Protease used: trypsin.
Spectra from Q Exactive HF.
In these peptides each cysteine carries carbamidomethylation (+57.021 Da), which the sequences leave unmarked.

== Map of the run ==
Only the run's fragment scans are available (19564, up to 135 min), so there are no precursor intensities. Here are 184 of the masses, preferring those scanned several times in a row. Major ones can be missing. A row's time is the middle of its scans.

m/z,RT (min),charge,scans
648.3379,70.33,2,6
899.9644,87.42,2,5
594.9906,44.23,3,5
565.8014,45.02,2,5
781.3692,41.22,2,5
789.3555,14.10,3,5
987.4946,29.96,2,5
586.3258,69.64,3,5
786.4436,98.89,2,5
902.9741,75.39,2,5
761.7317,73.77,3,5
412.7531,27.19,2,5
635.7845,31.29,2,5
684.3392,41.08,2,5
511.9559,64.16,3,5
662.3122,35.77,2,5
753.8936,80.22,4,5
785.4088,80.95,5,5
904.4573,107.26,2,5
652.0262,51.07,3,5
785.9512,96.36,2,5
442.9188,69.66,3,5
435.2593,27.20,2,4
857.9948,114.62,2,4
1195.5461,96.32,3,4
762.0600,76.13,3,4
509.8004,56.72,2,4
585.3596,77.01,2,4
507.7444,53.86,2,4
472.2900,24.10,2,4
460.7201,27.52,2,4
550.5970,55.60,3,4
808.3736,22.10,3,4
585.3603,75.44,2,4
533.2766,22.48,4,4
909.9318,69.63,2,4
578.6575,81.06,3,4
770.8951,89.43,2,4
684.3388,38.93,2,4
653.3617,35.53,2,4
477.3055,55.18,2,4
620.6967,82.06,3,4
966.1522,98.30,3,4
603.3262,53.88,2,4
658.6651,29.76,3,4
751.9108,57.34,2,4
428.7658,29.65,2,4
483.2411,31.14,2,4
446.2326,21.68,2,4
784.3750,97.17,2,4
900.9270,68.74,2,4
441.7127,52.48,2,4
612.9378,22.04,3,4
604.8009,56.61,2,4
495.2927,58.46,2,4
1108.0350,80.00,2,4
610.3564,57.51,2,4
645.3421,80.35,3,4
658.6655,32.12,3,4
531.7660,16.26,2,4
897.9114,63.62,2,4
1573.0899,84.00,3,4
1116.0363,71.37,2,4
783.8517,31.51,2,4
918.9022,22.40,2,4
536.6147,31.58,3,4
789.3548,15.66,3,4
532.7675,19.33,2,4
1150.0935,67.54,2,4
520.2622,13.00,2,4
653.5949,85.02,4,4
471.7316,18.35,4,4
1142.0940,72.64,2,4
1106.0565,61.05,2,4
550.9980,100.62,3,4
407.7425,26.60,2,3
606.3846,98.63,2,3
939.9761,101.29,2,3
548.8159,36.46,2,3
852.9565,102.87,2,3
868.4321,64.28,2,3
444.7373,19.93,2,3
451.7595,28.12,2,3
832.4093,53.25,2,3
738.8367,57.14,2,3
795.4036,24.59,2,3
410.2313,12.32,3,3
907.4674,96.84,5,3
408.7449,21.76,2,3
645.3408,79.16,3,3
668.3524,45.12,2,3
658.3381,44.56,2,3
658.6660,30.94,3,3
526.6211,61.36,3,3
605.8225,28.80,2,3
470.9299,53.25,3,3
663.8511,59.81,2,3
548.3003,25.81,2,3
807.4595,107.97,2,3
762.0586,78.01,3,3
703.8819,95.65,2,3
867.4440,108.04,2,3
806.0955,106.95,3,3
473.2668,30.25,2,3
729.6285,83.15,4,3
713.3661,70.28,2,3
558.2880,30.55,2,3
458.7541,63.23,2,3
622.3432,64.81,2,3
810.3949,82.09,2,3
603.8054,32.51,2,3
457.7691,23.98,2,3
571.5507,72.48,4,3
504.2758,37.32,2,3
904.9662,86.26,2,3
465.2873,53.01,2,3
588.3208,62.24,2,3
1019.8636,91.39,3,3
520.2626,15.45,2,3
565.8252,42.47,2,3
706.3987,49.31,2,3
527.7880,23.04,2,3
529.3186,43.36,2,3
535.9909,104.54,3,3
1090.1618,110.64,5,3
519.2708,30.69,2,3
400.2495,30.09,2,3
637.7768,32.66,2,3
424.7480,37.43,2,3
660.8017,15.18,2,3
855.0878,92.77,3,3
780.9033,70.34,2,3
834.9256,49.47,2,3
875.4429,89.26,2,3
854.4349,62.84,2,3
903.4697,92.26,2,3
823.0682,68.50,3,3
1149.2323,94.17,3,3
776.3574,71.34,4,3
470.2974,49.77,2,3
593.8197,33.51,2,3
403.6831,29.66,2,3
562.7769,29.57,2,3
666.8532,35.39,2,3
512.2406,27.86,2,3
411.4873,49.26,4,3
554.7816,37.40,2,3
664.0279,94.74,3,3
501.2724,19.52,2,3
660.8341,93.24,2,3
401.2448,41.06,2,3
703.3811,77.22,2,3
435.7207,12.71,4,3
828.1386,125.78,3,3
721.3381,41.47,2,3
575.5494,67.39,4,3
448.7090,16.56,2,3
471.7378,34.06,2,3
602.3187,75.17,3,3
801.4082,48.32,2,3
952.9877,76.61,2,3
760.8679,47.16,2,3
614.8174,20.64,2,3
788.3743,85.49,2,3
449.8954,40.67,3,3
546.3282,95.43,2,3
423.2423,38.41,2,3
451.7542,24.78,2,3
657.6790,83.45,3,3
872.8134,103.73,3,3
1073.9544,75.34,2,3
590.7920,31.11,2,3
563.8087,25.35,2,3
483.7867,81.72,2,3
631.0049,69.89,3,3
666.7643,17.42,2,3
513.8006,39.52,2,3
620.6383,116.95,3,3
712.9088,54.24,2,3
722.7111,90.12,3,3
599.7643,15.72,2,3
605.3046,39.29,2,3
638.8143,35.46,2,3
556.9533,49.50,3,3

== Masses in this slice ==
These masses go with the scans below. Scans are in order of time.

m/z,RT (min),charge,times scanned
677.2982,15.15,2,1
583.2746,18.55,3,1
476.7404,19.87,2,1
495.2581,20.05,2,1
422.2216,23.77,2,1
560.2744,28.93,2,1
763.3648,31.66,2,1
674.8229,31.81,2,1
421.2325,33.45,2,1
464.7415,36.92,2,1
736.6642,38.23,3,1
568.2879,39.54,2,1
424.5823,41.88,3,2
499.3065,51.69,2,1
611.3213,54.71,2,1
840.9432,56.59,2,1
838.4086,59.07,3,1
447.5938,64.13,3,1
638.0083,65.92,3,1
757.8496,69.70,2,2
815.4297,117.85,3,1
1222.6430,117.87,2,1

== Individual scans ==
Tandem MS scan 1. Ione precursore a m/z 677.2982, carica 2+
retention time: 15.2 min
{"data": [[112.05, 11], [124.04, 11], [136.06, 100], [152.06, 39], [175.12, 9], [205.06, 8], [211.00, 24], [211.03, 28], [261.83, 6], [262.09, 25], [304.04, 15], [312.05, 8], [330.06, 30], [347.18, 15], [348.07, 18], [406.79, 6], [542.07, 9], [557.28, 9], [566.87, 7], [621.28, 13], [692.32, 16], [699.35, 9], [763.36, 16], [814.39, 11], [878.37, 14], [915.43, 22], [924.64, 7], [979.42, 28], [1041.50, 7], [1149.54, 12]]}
Matched peaks: 175.12 -> y1, 205.06 -> b2, 262.09 -> b3, 557.28 -> y6-CH4SO, 621.28 -> y6, 692.32 -> y7, 699.35 -> y8-CH4SO, 763.36 -> y8, 814.39 -> y9-CH4SO, 878.37 -> y9, 915.43 -> y10-CH4SO, 979.42 -> y10, 1149.54 -> y12
Best candidate: GM(+15.99)GLTDAAAM(+15.99)NGGR
Probability: 99%

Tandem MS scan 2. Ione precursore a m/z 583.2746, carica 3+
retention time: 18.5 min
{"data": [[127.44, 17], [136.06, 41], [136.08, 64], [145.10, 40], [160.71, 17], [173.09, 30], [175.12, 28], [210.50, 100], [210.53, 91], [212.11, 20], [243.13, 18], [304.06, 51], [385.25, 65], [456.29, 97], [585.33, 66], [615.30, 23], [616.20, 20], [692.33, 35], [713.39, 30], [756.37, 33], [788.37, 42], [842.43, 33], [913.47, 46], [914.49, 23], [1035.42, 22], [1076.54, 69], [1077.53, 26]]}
Matched peaks: 136.08 -> immonium Y, 145.10 -> a2, 173.09 -> b2, 175.12 -> y1, 212.11 -> b3-H2O, 385.25 -> y3, 456.29 -> y4, 585.33 -> y5, 713.39 -> y6, 788.37 -> y14^2, 842.43 -> y7, 913.47 -> y8, 1035.42 -> b10, 1076.54 -> y9
Best candidate: ATGM(+15.99)ASHYAEQEAPLR
Probability: 98%

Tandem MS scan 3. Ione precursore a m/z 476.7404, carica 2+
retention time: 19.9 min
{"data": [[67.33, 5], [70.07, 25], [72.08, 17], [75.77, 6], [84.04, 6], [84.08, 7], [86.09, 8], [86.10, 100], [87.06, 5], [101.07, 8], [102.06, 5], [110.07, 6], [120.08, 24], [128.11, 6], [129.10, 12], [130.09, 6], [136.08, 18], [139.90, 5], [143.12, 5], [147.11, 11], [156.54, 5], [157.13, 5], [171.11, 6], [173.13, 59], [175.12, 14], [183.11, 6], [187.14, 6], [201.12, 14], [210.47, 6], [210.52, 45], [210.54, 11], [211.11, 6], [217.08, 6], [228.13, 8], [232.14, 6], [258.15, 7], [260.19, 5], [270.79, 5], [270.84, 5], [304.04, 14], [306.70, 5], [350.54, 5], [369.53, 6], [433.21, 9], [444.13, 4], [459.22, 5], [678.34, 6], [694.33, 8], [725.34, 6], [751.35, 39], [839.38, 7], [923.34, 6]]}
Matched peaks: none made
Best candidate: unidentified

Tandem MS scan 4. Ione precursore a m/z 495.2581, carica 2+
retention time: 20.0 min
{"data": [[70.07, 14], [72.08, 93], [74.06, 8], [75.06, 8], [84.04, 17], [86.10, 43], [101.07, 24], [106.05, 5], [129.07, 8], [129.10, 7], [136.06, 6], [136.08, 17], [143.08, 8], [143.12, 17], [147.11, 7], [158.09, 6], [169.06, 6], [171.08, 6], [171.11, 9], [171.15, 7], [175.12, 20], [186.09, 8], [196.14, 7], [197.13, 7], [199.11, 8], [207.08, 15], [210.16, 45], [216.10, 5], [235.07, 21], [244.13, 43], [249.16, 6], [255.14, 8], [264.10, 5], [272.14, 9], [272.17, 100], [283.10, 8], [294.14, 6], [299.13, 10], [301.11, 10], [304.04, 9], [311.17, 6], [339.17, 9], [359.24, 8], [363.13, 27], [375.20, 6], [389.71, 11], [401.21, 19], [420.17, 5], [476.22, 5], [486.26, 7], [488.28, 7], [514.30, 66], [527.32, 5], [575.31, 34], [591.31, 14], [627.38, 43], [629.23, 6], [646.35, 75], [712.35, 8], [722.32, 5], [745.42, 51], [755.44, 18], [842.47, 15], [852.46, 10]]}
Matched peaks: 70.07 -> immonium P, 84.04 -> immonium E-H2O, 86.10 -> immonium L/I, 101.07 -> immonium Q, 158.09 -> y1-NH3, 171.08 -> b2-CH4SO, 175.12 -> y1, 207.08 -> a2, 235.07 -> b2, 255.14 -> y2-NH3, 272.17 -> y2, 299.13 -> b3-CH4SO, 363.13 -> b3, 401.21 -> y3, 476.22 -> b4, 514.30 -> y4, 627.38 -> y5, 755.44 -> y6, 842.47 -> y7
Best candidate: M(+15.99)SQILEPR
Probability: 99%
Likely interfering peptide: SGVVASEAIR, 2+, precursor 494.78. Ions: 244.13 -> b3, 359.24 -> y3, 488.28 -> y4, 575.31 -> y5, 646.35 -> y6, 745.42 -> y7

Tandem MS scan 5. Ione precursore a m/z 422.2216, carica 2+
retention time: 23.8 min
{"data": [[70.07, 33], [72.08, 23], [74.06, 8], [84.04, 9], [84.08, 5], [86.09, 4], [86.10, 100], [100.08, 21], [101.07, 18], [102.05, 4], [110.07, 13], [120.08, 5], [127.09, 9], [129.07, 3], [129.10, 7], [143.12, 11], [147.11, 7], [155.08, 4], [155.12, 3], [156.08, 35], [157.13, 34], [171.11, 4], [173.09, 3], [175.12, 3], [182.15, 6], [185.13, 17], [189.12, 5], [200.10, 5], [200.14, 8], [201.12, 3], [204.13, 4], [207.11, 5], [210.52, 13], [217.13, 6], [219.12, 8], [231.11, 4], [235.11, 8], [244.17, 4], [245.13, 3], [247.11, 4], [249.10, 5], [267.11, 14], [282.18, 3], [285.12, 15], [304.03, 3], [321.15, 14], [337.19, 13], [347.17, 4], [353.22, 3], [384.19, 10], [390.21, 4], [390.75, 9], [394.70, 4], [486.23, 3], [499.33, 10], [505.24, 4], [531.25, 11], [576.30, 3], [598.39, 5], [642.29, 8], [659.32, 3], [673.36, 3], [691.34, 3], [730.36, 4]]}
Matched peaks: 72.08 -> immonium V, 84.04 -> immonium E-H2O, 86.10 -> immonium L/I, 101.07 -> immonium Q, 102.05 -> immonium E, 110.07 -> immonium H, 120.08 -> immonium F, 156.08 -> y1, 157.13 -> a2, 185.13 -> b2, 200.10 -> internal-AQ, 267.11 -> y2-H2O, 285.12 -> y2, 321.15 -> y5-H2O^2, 347.17 -> internal-AQF, 384.19 -> y3, 531.25 -> y4, 642.29 -> y5-NH3, 659.32 -> y5, 730.36 -> y6
Best candidate: LAQFVEH
Probability: 99%

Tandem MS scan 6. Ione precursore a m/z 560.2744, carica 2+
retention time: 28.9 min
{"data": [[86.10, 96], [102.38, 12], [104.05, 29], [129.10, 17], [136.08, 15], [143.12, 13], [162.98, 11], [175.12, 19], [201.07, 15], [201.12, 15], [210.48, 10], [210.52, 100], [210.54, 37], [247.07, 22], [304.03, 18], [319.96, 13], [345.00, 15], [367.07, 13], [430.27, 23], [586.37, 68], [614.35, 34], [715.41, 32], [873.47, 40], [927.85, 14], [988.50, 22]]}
Matched peaks: 86.10 -> immonium L/I, 104.05 -> immonium M, 175.12 -> y1, 247.07 -> b2, 430.27 -> y4, 586.37 -> y6, 715.41 -> y7, 873.47 -> y9, 988.50 -> y10
Best candidate: MDGTEGVAAIR
Probability: 99%

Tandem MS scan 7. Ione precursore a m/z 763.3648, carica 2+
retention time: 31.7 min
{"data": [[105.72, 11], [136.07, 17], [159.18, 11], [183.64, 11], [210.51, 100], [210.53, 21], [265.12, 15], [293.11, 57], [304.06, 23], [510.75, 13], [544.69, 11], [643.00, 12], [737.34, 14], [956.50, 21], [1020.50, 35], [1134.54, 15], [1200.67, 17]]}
Matched peaks: 136.07 -> immonium Y, 265.12 -> a2, 293.11 -> b2, 510.75 -> y10^2, 737.34 -> y7, 956.50 -> y10-CH4SO, 1020.50 -> y10, 1134.54 -> y11
Best candidate: YEVNPSVVGSM(+15.99)EAK
Probability: 90%

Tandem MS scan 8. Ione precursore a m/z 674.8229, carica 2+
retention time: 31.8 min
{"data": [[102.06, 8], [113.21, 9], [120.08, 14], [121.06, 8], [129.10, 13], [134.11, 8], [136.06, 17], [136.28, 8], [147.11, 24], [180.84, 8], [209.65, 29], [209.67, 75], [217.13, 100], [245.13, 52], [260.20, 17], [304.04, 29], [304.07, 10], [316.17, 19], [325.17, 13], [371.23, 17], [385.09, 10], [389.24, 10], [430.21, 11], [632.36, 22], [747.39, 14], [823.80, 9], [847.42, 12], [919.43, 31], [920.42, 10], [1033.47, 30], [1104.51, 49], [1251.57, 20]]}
Matched peaks: 102.06 -> immonium E, 120.08 -> immonium F, 129.10 -> y1-H2O, 147.11 -> y1, 217.13 -> a2, 245.13 -> b2, 260.20 -> y2, 316.17 -> b3, 371.23 -> y3-H2O, 389.24 -> y3, 430.21 -> b4, 632.36 -> y6, 747.39 -> y7, 919.43 -> y9, 1033.47 -> y10, 1104.51 -> y11, 1251.57 -> y12
Best candidate: PFANGDDSGVEIK
Probability: 99%

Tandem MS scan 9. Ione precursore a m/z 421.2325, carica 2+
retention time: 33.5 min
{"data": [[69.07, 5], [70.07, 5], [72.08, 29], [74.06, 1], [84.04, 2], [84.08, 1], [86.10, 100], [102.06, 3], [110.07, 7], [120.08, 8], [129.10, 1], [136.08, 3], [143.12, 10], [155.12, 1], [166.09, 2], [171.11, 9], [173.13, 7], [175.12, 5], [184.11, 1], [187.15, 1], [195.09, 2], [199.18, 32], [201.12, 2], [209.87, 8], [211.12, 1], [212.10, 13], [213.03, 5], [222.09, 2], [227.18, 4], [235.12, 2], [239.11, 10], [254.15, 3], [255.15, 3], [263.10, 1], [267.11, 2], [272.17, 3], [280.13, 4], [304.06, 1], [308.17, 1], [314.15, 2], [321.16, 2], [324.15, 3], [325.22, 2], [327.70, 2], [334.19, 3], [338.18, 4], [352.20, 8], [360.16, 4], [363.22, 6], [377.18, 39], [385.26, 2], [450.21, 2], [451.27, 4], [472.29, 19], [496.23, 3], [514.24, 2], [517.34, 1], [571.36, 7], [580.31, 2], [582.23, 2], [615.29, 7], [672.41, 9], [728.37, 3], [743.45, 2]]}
Matched peaks: none made
Best candidate: not identified
Part of the spectrum fits: VATVSLPR, 2+, precursor 421.76. Ions: 171.11 -> b2, 175.12 -> y1, 385.26 -> y3, 472.29 -> y4, 571.36 -> y5, 672.41 -> y6, 743.45 -> y7

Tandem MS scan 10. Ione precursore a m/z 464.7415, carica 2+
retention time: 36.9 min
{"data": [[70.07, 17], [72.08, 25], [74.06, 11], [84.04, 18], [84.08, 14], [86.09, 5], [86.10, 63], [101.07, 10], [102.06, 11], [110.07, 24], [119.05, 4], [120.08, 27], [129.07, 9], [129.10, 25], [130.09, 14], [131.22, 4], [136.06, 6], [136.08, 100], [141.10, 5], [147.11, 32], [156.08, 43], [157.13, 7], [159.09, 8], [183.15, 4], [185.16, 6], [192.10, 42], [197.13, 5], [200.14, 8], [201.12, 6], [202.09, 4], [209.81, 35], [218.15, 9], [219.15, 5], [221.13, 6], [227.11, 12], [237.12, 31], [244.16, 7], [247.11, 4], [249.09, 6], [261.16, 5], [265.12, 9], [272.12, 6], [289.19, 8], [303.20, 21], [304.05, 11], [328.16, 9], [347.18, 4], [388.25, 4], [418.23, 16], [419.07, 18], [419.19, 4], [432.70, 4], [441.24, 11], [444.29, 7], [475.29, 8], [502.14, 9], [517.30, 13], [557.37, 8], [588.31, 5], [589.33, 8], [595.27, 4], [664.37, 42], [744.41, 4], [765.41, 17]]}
Matched peaks: 72.08 -> immonium V, 74.06 -> immonium T, 84.08 -> immonium K-NH3, 120.08 -> immonium F, 129.10 -> y1-H2O, 130.09 -> y1-NH3, 136.08 -> immonium Y, 147.11 -> y1, 237.12 -> a2, 247.11 -> b2-H2O, 265.12 -> b2, 272.12 -> internal-VDG, 303.20 -> y3, 418.23 -> y4, 419.19 -> internal-FVDG, 517.30 -> y5, 664.37 -> y6, 765.41 -> y7
Best candidate: YTFVDGVK
Probability: 99%

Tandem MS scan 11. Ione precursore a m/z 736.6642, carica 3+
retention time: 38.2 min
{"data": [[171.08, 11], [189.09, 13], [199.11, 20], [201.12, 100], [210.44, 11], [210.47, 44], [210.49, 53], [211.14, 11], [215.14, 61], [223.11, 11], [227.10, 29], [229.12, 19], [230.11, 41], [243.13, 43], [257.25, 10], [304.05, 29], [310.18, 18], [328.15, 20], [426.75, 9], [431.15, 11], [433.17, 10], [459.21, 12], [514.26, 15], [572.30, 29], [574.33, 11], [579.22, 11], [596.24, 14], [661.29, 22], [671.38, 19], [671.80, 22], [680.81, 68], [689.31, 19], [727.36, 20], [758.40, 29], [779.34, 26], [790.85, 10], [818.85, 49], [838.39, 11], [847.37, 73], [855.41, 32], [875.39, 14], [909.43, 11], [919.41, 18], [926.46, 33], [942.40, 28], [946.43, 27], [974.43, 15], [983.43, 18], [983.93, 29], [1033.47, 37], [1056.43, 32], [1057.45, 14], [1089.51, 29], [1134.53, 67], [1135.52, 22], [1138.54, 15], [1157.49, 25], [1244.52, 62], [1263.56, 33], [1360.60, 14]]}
Matched peaks: 215.14 -> a2, 230.11 -> y2, 243.13 -> b2, 459.21 -> b4, 689.31 -> y12^2, 727.36 -> y6, 818.85 -> y15^2, 838.39 -> y8-NH3, 855.41 -> y8, 875.39 -> y16^2, 909.43 -> y9-NH3, 926.46 -> y9, 974.43 -> y18-H2O^2, 983.43 -> y18^2, 983.93 -> y18^2 M+1, 1089.51 -> y10
Best candidate: IEESLGSDCQYAGAGFRHPN
Probability: 90%
Likely interfering peptide: IPETSVWNENER, 2+, precursor 737.36. Ions: 211.14 -> b2, 661.29 -> y5, 847.37 -> y6, 946.43 -> y7, 1033.47 -> y8, 1263.56 -> y10, 1360.60 -> y11

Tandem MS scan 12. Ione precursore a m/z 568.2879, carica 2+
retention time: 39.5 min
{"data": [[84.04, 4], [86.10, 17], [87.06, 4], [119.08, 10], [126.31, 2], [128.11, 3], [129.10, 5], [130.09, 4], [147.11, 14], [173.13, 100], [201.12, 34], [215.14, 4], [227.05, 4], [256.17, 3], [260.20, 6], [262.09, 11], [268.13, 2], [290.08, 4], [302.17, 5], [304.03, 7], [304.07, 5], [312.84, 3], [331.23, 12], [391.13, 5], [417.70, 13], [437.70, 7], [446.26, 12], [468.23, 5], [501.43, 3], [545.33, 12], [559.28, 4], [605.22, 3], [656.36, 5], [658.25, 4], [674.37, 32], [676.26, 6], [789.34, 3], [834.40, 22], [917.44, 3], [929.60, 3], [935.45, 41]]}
Matched peaks: 84.04 -> immonium E-H2O, 86.10 -> immonium L/I, 87.06 -> immonium N, 129.10 -> y1-H2O, 130.09 -> y1-NH3, 147.11 -> y1, 173.13 -> a2, 201.12 -> b2, 262.09 -> internal-NM(+15.99), 391.13 -> internal-NM(+15.99)E, 446.26 -> y4, 468.23 -> y8^2, 545.33 -> y5, 559.28 -> prec-H2O^2, 656.36 -> y6-H2O, 674.37 -> y6, 917.44 -> y8-H2O, 935.45 -> y8
Best candidate: VTNM(+15.99)EVALDK
Probability: 98%

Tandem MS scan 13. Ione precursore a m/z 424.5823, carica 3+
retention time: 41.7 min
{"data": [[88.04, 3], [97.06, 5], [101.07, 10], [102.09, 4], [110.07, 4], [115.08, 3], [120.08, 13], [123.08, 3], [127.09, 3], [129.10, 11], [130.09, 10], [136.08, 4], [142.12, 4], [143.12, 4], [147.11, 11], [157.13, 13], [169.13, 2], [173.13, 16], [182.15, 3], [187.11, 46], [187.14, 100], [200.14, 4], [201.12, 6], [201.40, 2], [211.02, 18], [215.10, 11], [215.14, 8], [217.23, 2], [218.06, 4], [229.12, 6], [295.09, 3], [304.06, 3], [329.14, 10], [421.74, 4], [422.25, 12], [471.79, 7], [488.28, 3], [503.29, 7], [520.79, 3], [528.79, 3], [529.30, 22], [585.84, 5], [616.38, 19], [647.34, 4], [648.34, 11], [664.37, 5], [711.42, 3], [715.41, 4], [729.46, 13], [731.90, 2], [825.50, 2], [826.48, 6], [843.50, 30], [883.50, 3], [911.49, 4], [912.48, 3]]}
Matched peaks: 88.04 -> immonium D, 129.10 -> y1-H2O, 130.09 -> y1-NH3, 147.11 -> y1, 187.11 -> internal-DV-CO, 187.14 -> a2, 201.12 -> internal-ID-CO, 215.10 -> internal-DV, 215.14 -> b2, 229.12 -> internal-ID, 329.14 -> internal-DVN, 422.25 -> y7^2, 471.79 -> y8^2, 503.29 -> y4, 520.79 -> y9-NH3^2, 529.30 -> y9^2, 585.84 -> y10^2, 616.38 -> y5, 729.46 -> y6, 825.50 -> y7-H2O, 826.48 -> y7-NH3, 843.50 -> y7
Best candidate: TIDVNLLRAEK
Probability: 99%

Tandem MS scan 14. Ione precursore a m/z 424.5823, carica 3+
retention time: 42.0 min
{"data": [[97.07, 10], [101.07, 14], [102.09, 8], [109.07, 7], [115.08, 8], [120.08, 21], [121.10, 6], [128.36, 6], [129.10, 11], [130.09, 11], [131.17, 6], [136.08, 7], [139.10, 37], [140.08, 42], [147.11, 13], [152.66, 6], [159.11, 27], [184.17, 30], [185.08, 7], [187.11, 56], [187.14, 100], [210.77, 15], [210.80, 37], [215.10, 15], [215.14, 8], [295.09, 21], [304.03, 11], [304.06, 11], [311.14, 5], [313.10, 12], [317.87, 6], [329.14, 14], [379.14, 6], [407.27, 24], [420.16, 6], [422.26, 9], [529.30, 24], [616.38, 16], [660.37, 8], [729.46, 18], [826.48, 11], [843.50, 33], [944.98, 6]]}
Same precursor as scan 13 and at about the same time. The peaks in common include scan 13's b2, y1, y5, y6, y7, y7^2 and y9^2.
Matched peaks: 129.10 -> y1-H2O, 130.09 -> y1-NH3, 147.11 -> y1, 187.14 -> a2, 215.14 -> b2, 329.14 -> internal-DVN, 422.26 -> y7^2, 529.30 -> y9^2, 616.38 -> y5, 729.46 -> y6, 826.48 -> y7-NH3, 843.50 -> y7
Best candidate: TIDVNLLRAEK
Probability: 99%

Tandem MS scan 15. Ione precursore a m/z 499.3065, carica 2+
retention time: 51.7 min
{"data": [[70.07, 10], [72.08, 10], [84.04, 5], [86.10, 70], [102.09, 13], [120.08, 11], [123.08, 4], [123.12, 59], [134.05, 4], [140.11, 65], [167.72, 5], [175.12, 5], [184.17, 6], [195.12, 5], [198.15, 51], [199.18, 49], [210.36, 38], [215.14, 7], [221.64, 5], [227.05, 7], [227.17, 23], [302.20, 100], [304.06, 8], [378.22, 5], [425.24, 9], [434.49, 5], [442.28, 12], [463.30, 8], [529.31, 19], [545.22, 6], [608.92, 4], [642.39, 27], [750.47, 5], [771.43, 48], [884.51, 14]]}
Matched peaks: 70.07 -> immonium P, 84.04 -> immonium E-H2O, 86.10 -> immonium L/I, 175.12 -> y1, 199.18 -> a2, 221.64 -> y4^2, 227.17 -> b2, 442.28 -> y4, 529.31 -> y5, 642.39 -> y6, 771.43 -> y7, 884.51 -> y8
Best candidate: ILELSPGLR
Probability: 99%

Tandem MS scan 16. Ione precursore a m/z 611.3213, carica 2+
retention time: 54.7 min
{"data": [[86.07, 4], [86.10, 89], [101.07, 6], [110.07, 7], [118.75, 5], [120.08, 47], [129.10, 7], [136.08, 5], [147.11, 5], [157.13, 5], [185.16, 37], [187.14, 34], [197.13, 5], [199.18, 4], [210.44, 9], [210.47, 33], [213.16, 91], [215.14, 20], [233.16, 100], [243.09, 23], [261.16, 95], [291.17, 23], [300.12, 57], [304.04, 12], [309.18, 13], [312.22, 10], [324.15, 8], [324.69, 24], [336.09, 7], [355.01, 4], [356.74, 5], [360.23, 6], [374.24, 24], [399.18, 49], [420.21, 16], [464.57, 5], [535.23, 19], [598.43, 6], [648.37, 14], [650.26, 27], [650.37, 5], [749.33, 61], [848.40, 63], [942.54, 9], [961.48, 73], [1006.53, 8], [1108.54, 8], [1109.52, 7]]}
Matched peaks: 86.10 -> immonium L/I, 120.08 -> immonium F, 129.10 -> y1-H2O, 147.11 -> y1, 185.16 -> internal-LV-CO, 213.16 -> internal-LV, 233.16 -> a2, 261.16 -> b2, 291.17 -> y3, 360.23 -> internal-FLV, 374.24 -> b3, 420.21 -> y4, 535.23 -> y5, 650.26 -> y6, 749.33 -> y7, 848.40 -> y8, 961.48 -> y9, 1108.54 -> y10
Best candidate: IFLVVDDEGSK
Probability: 99%

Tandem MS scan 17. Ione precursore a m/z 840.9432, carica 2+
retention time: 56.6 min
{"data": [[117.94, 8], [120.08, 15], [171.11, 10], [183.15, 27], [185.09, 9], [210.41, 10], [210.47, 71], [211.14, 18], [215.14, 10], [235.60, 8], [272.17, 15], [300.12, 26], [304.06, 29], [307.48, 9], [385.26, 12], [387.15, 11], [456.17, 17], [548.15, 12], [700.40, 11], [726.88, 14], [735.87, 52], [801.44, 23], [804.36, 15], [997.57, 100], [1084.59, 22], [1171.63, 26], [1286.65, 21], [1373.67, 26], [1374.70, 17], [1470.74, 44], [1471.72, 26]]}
Matched peaks: 183.15 -> a2, 185.09 -> internal-PS, 211.14 -> b2, 272.17 -> y2, 300.12 -> internal-PSD, 385.26 -> y3, 387.15 -> internal-PSDS, 700.40 -> y6, 726.88 -> y14-H2O^2, 735.87 -> y14^2, 801.44 -> y7, 997.57 -> y9, 1084.59 -> y10, 1171.63 -> y11, 1286.65 -> y12, 1373.67 -> y13, 1470.74 -> y14
Best candidate: PLPSDSSPVTSVELPR
Probability: 99%

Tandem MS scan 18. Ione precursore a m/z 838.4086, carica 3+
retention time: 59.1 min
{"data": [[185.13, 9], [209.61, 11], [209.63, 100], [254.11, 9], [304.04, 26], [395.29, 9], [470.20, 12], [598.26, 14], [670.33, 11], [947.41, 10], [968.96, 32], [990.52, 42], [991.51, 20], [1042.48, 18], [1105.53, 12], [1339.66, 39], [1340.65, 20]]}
Matched peaks: 185.13 -> b2, 598.26 -> internal-PDWAQ, 670.33 -> y13^2, 968.96 -> y18^2, 990.52 -> y10, 1042.48 -> y19^2, 1105.53 -> y11, 1339.66 -> y13
Best candidate: LAGSTFPDWAQPHDPATSSVSVSR
Probability: 90%

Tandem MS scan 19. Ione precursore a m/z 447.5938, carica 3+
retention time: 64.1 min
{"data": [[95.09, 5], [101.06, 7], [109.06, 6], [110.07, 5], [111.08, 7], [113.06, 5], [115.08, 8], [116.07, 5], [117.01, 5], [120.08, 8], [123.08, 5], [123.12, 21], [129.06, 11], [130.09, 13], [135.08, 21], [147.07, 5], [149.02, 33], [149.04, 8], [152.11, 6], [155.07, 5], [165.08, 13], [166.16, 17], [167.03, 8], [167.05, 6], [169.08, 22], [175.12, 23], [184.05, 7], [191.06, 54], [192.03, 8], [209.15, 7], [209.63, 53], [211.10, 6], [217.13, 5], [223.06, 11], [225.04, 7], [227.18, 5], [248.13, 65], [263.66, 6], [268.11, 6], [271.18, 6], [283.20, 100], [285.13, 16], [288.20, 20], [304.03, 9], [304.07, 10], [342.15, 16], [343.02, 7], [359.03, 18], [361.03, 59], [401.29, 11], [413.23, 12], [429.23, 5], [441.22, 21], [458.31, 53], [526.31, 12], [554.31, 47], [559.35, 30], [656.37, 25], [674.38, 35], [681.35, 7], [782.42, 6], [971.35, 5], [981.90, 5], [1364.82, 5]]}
Matched peaks: 110.07 -> immonium H, 120.08 -> immonium F, 175.12 -> y1, 271.18 -> y2-NH3, 285.13 -> b2, 288.20 -> y2, 342.15 -> b3, 401.29 -> y3, 441.22 -> b4, 458.31 -> y4, 526.31 -> a5, 554.31 -> b5, 559.35 -> y5, 656.37 -> y6-H2O, 674.38 -> y6, 782.42 -> b7
Best candidate: FHGVLIDTGLLR
Probability: 99%

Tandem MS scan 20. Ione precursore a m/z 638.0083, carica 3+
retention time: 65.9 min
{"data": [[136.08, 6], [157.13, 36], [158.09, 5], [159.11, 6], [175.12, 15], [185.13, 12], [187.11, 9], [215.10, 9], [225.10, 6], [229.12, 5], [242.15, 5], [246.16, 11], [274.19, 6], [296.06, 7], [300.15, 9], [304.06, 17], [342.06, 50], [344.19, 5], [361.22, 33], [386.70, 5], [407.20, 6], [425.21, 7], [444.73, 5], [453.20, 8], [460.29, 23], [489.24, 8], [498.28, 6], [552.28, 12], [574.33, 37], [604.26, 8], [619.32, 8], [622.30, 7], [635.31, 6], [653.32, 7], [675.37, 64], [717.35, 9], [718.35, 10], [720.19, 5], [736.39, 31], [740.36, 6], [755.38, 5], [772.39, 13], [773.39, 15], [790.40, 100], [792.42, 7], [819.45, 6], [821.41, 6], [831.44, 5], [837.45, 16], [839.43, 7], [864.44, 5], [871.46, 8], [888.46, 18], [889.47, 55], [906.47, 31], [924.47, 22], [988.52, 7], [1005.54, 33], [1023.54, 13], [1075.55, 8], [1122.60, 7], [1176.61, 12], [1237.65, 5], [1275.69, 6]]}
Matched peaks: 157.13 -> a2, 158.09 -> y1-NH3, 159.11 -> internal-SV-CO, 175.12 -> y1, 185.13 -> b2, 187.11 -> internal-SV, 215.10 -> internal-VD, 225.10 -> internal-SH, 229.12 -> internal-LD, 274.19 -> y2, 300.15 -> b3, 344.19 -> y3-NH3, 361.22 -> y3, 386.70 -> y7-H2O^2, 425.21 -> internal-SHVT, 453.20 -> internal-DLSH, 460.29 -> y4, 574.33 -> y5, 619.32 -> b12^2, 675.37 -> y6, 718.35 -> b14-NH3^2, 736.39 -> b7, 772.39 -> y7-H2O, 773.39 -> y7-NH3, 790.40 -> y7, 837.45 -> b8, 864.44 -> y16^2, 871.46 -> y8-H2O, 889.47 -> y8, 906.47 -> b9-H2O, 924.47 -> b9, 988.52 -> y9, 1005.54 -> b10-H2O, 1023.54 -> b10, 1075.55 -> y10, 1122.60 -> b11, 1176.61 -> y11, 1237.65 -> b12, 1275.69 -> y12
Best candidate: ALDLSHVTSVVDTNVSVR
Probability: 99%

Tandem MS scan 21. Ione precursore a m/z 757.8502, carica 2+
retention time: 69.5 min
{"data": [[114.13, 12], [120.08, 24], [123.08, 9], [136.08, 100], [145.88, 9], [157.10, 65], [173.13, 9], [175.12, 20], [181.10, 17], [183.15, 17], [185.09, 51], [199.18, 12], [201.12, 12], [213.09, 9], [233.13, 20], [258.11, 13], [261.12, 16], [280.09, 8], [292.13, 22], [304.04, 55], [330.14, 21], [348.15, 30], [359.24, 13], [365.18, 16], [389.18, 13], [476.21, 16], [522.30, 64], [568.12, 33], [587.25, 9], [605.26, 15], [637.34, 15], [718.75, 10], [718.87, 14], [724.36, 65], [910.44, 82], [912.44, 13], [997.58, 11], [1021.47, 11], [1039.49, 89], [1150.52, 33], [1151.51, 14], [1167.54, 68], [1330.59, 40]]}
Matched peaks: 136.08 -> immonium Y, 157.10 -> a2, 175.12 -> y1, 185.09 -> b2, 233.13 -> internal-PY-CO, 258.11 -> internal-QE, 261.12 -> internal-PY, 292.13 -> internal-YQ, 330.14 -> b3-H2O, 348.15 -> b3, 359.24 -> y3, 389.18 -> internal-PYQ, 476.21 -> b4, 522.30 -> y4, 587.25 -> b5-H2O, 605.26 -> b5, 637.34 -> y5, 724.36 -> y6, 910.44 -> y7, 1021.47 -> y8-H2O, 1039.49 -> y8, 1150.52 -> y9-NH3, 1167.54 -> y9, 1330.59 -> y10
Best candidate: SPYQEWSDYLAR
Probability: 99%

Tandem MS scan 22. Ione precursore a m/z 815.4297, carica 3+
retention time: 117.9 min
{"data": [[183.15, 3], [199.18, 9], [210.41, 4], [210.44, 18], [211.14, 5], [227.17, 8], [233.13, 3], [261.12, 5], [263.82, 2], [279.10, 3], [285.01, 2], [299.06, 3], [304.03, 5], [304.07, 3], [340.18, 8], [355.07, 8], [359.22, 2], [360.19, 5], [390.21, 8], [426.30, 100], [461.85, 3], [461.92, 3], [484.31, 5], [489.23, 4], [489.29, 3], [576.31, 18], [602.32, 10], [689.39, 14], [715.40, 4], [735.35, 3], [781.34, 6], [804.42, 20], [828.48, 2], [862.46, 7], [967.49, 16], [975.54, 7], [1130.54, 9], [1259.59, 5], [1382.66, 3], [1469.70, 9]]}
Matched peaks: 199.18 -> a2, 227.17 -> b2, 340.18 -> internal-EIP, 390.21 -> y3, 489.29 -> y4, 576.31 -> y5, 602.32 -> internal-PYVEI, 689.39 -> y6, 781.34 -> internal-PLEYYD, 804.42 -> y7, 862.46 -> b7, 967.49 -> y8, 975.54 -> b8, 1130.54 -> y9, 1259.59 -> y10, 1469.70 -> y12
Best candidate: LLFPYVEIPLEYYDLSVTNR
Probability: 99%

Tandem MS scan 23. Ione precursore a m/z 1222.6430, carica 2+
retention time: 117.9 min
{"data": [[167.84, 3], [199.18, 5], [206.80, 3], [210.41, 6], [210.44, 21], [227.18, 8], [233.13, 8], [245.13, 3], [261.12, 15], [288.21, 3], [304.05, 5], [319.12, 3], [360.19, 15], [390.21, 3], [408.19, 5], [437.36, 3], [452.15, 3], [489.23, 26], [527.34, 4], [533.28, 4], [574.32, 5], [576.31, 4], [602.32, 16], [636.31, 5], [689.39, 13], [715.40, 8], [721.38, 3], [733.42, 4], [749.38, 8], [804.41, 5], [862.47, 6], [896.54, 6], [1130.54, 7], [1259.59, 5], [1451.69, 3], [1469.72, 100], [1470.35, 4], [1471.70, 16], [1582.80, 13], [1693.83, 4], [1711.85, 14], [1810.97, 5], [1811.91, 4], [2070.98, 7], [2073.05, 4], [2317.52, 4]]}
The same neutral mass as scan 22, in a different charge state and at about the same time. Shared peaks include scan 22's b2, b7, y3, y5, y6, y9, y10 and y12.
Matched peaks: 199.18 -> a2, 227.18 -> b2, 245.13 -> internal-FP, 261.12 -> internal-PY, 360.19 -> internal-PYV, 390.21 -> y3, 408.19 -> internal-FPY, 489.23 -> internal-PYVE, 576.31 -> y5, 602.32 -> internal-PYVEI, 689.39 -> y6, 733.42 -> b6, 862.47 -> b7, 1130.54 -> y9, 1259.59 -> y10, 1469.72 -> y12, 1582.80 -> y13, 1693.83 -> y14-H2O, 1711.85 -> y14
Best candidate: LLFPYVEIPLEYYDLSVTNR
Probability: 99%

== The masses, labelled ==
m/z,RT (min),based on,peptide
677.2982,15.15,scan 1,GM(+15.99)GLTDAAAM(+15.99)NGGR
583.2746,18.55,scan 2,ATGM(+15.99)ASHYAEQEAPLR
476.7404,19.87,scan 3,unassigned
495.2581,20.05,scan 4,M(+15.99)SQILEPR
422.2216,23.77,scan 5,LAQFVEH
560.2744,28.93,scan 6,MDGTEGVAAIR
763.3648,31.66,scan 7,YEVNPSVVGSM(+15.99)EAK
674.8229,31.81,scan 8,PFANGDDSGVEIK
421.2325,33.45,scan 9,unassigned
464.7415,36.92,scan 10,YTFVDGVK
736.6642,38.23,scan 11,IEESLGSDCQYAGAGFRHPN
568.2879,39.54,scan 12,VTNM(+15.99)EVALDK
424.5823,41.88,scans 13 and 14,TIDVNLLRAEK
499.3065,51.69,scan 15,ILELSPGLR
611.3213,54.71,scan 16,IFLVVDDEGSK
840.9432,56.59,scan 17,PLPSDSSPVTSVELPR
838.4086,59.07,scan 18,LAGSTFPDWAQPHDPATSSVSVSR
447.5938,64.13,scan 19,FHGVLIDTGLLR
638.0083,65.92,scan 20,ALDLSHVTSVVDTNVSVR
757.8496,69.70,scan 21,SPYQEWSDYLAR
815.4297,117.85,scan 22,LLFPYVEIPLEYYDLSVTNR
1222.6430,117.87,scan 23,LLFPYVEIPLEYYDLSVTNR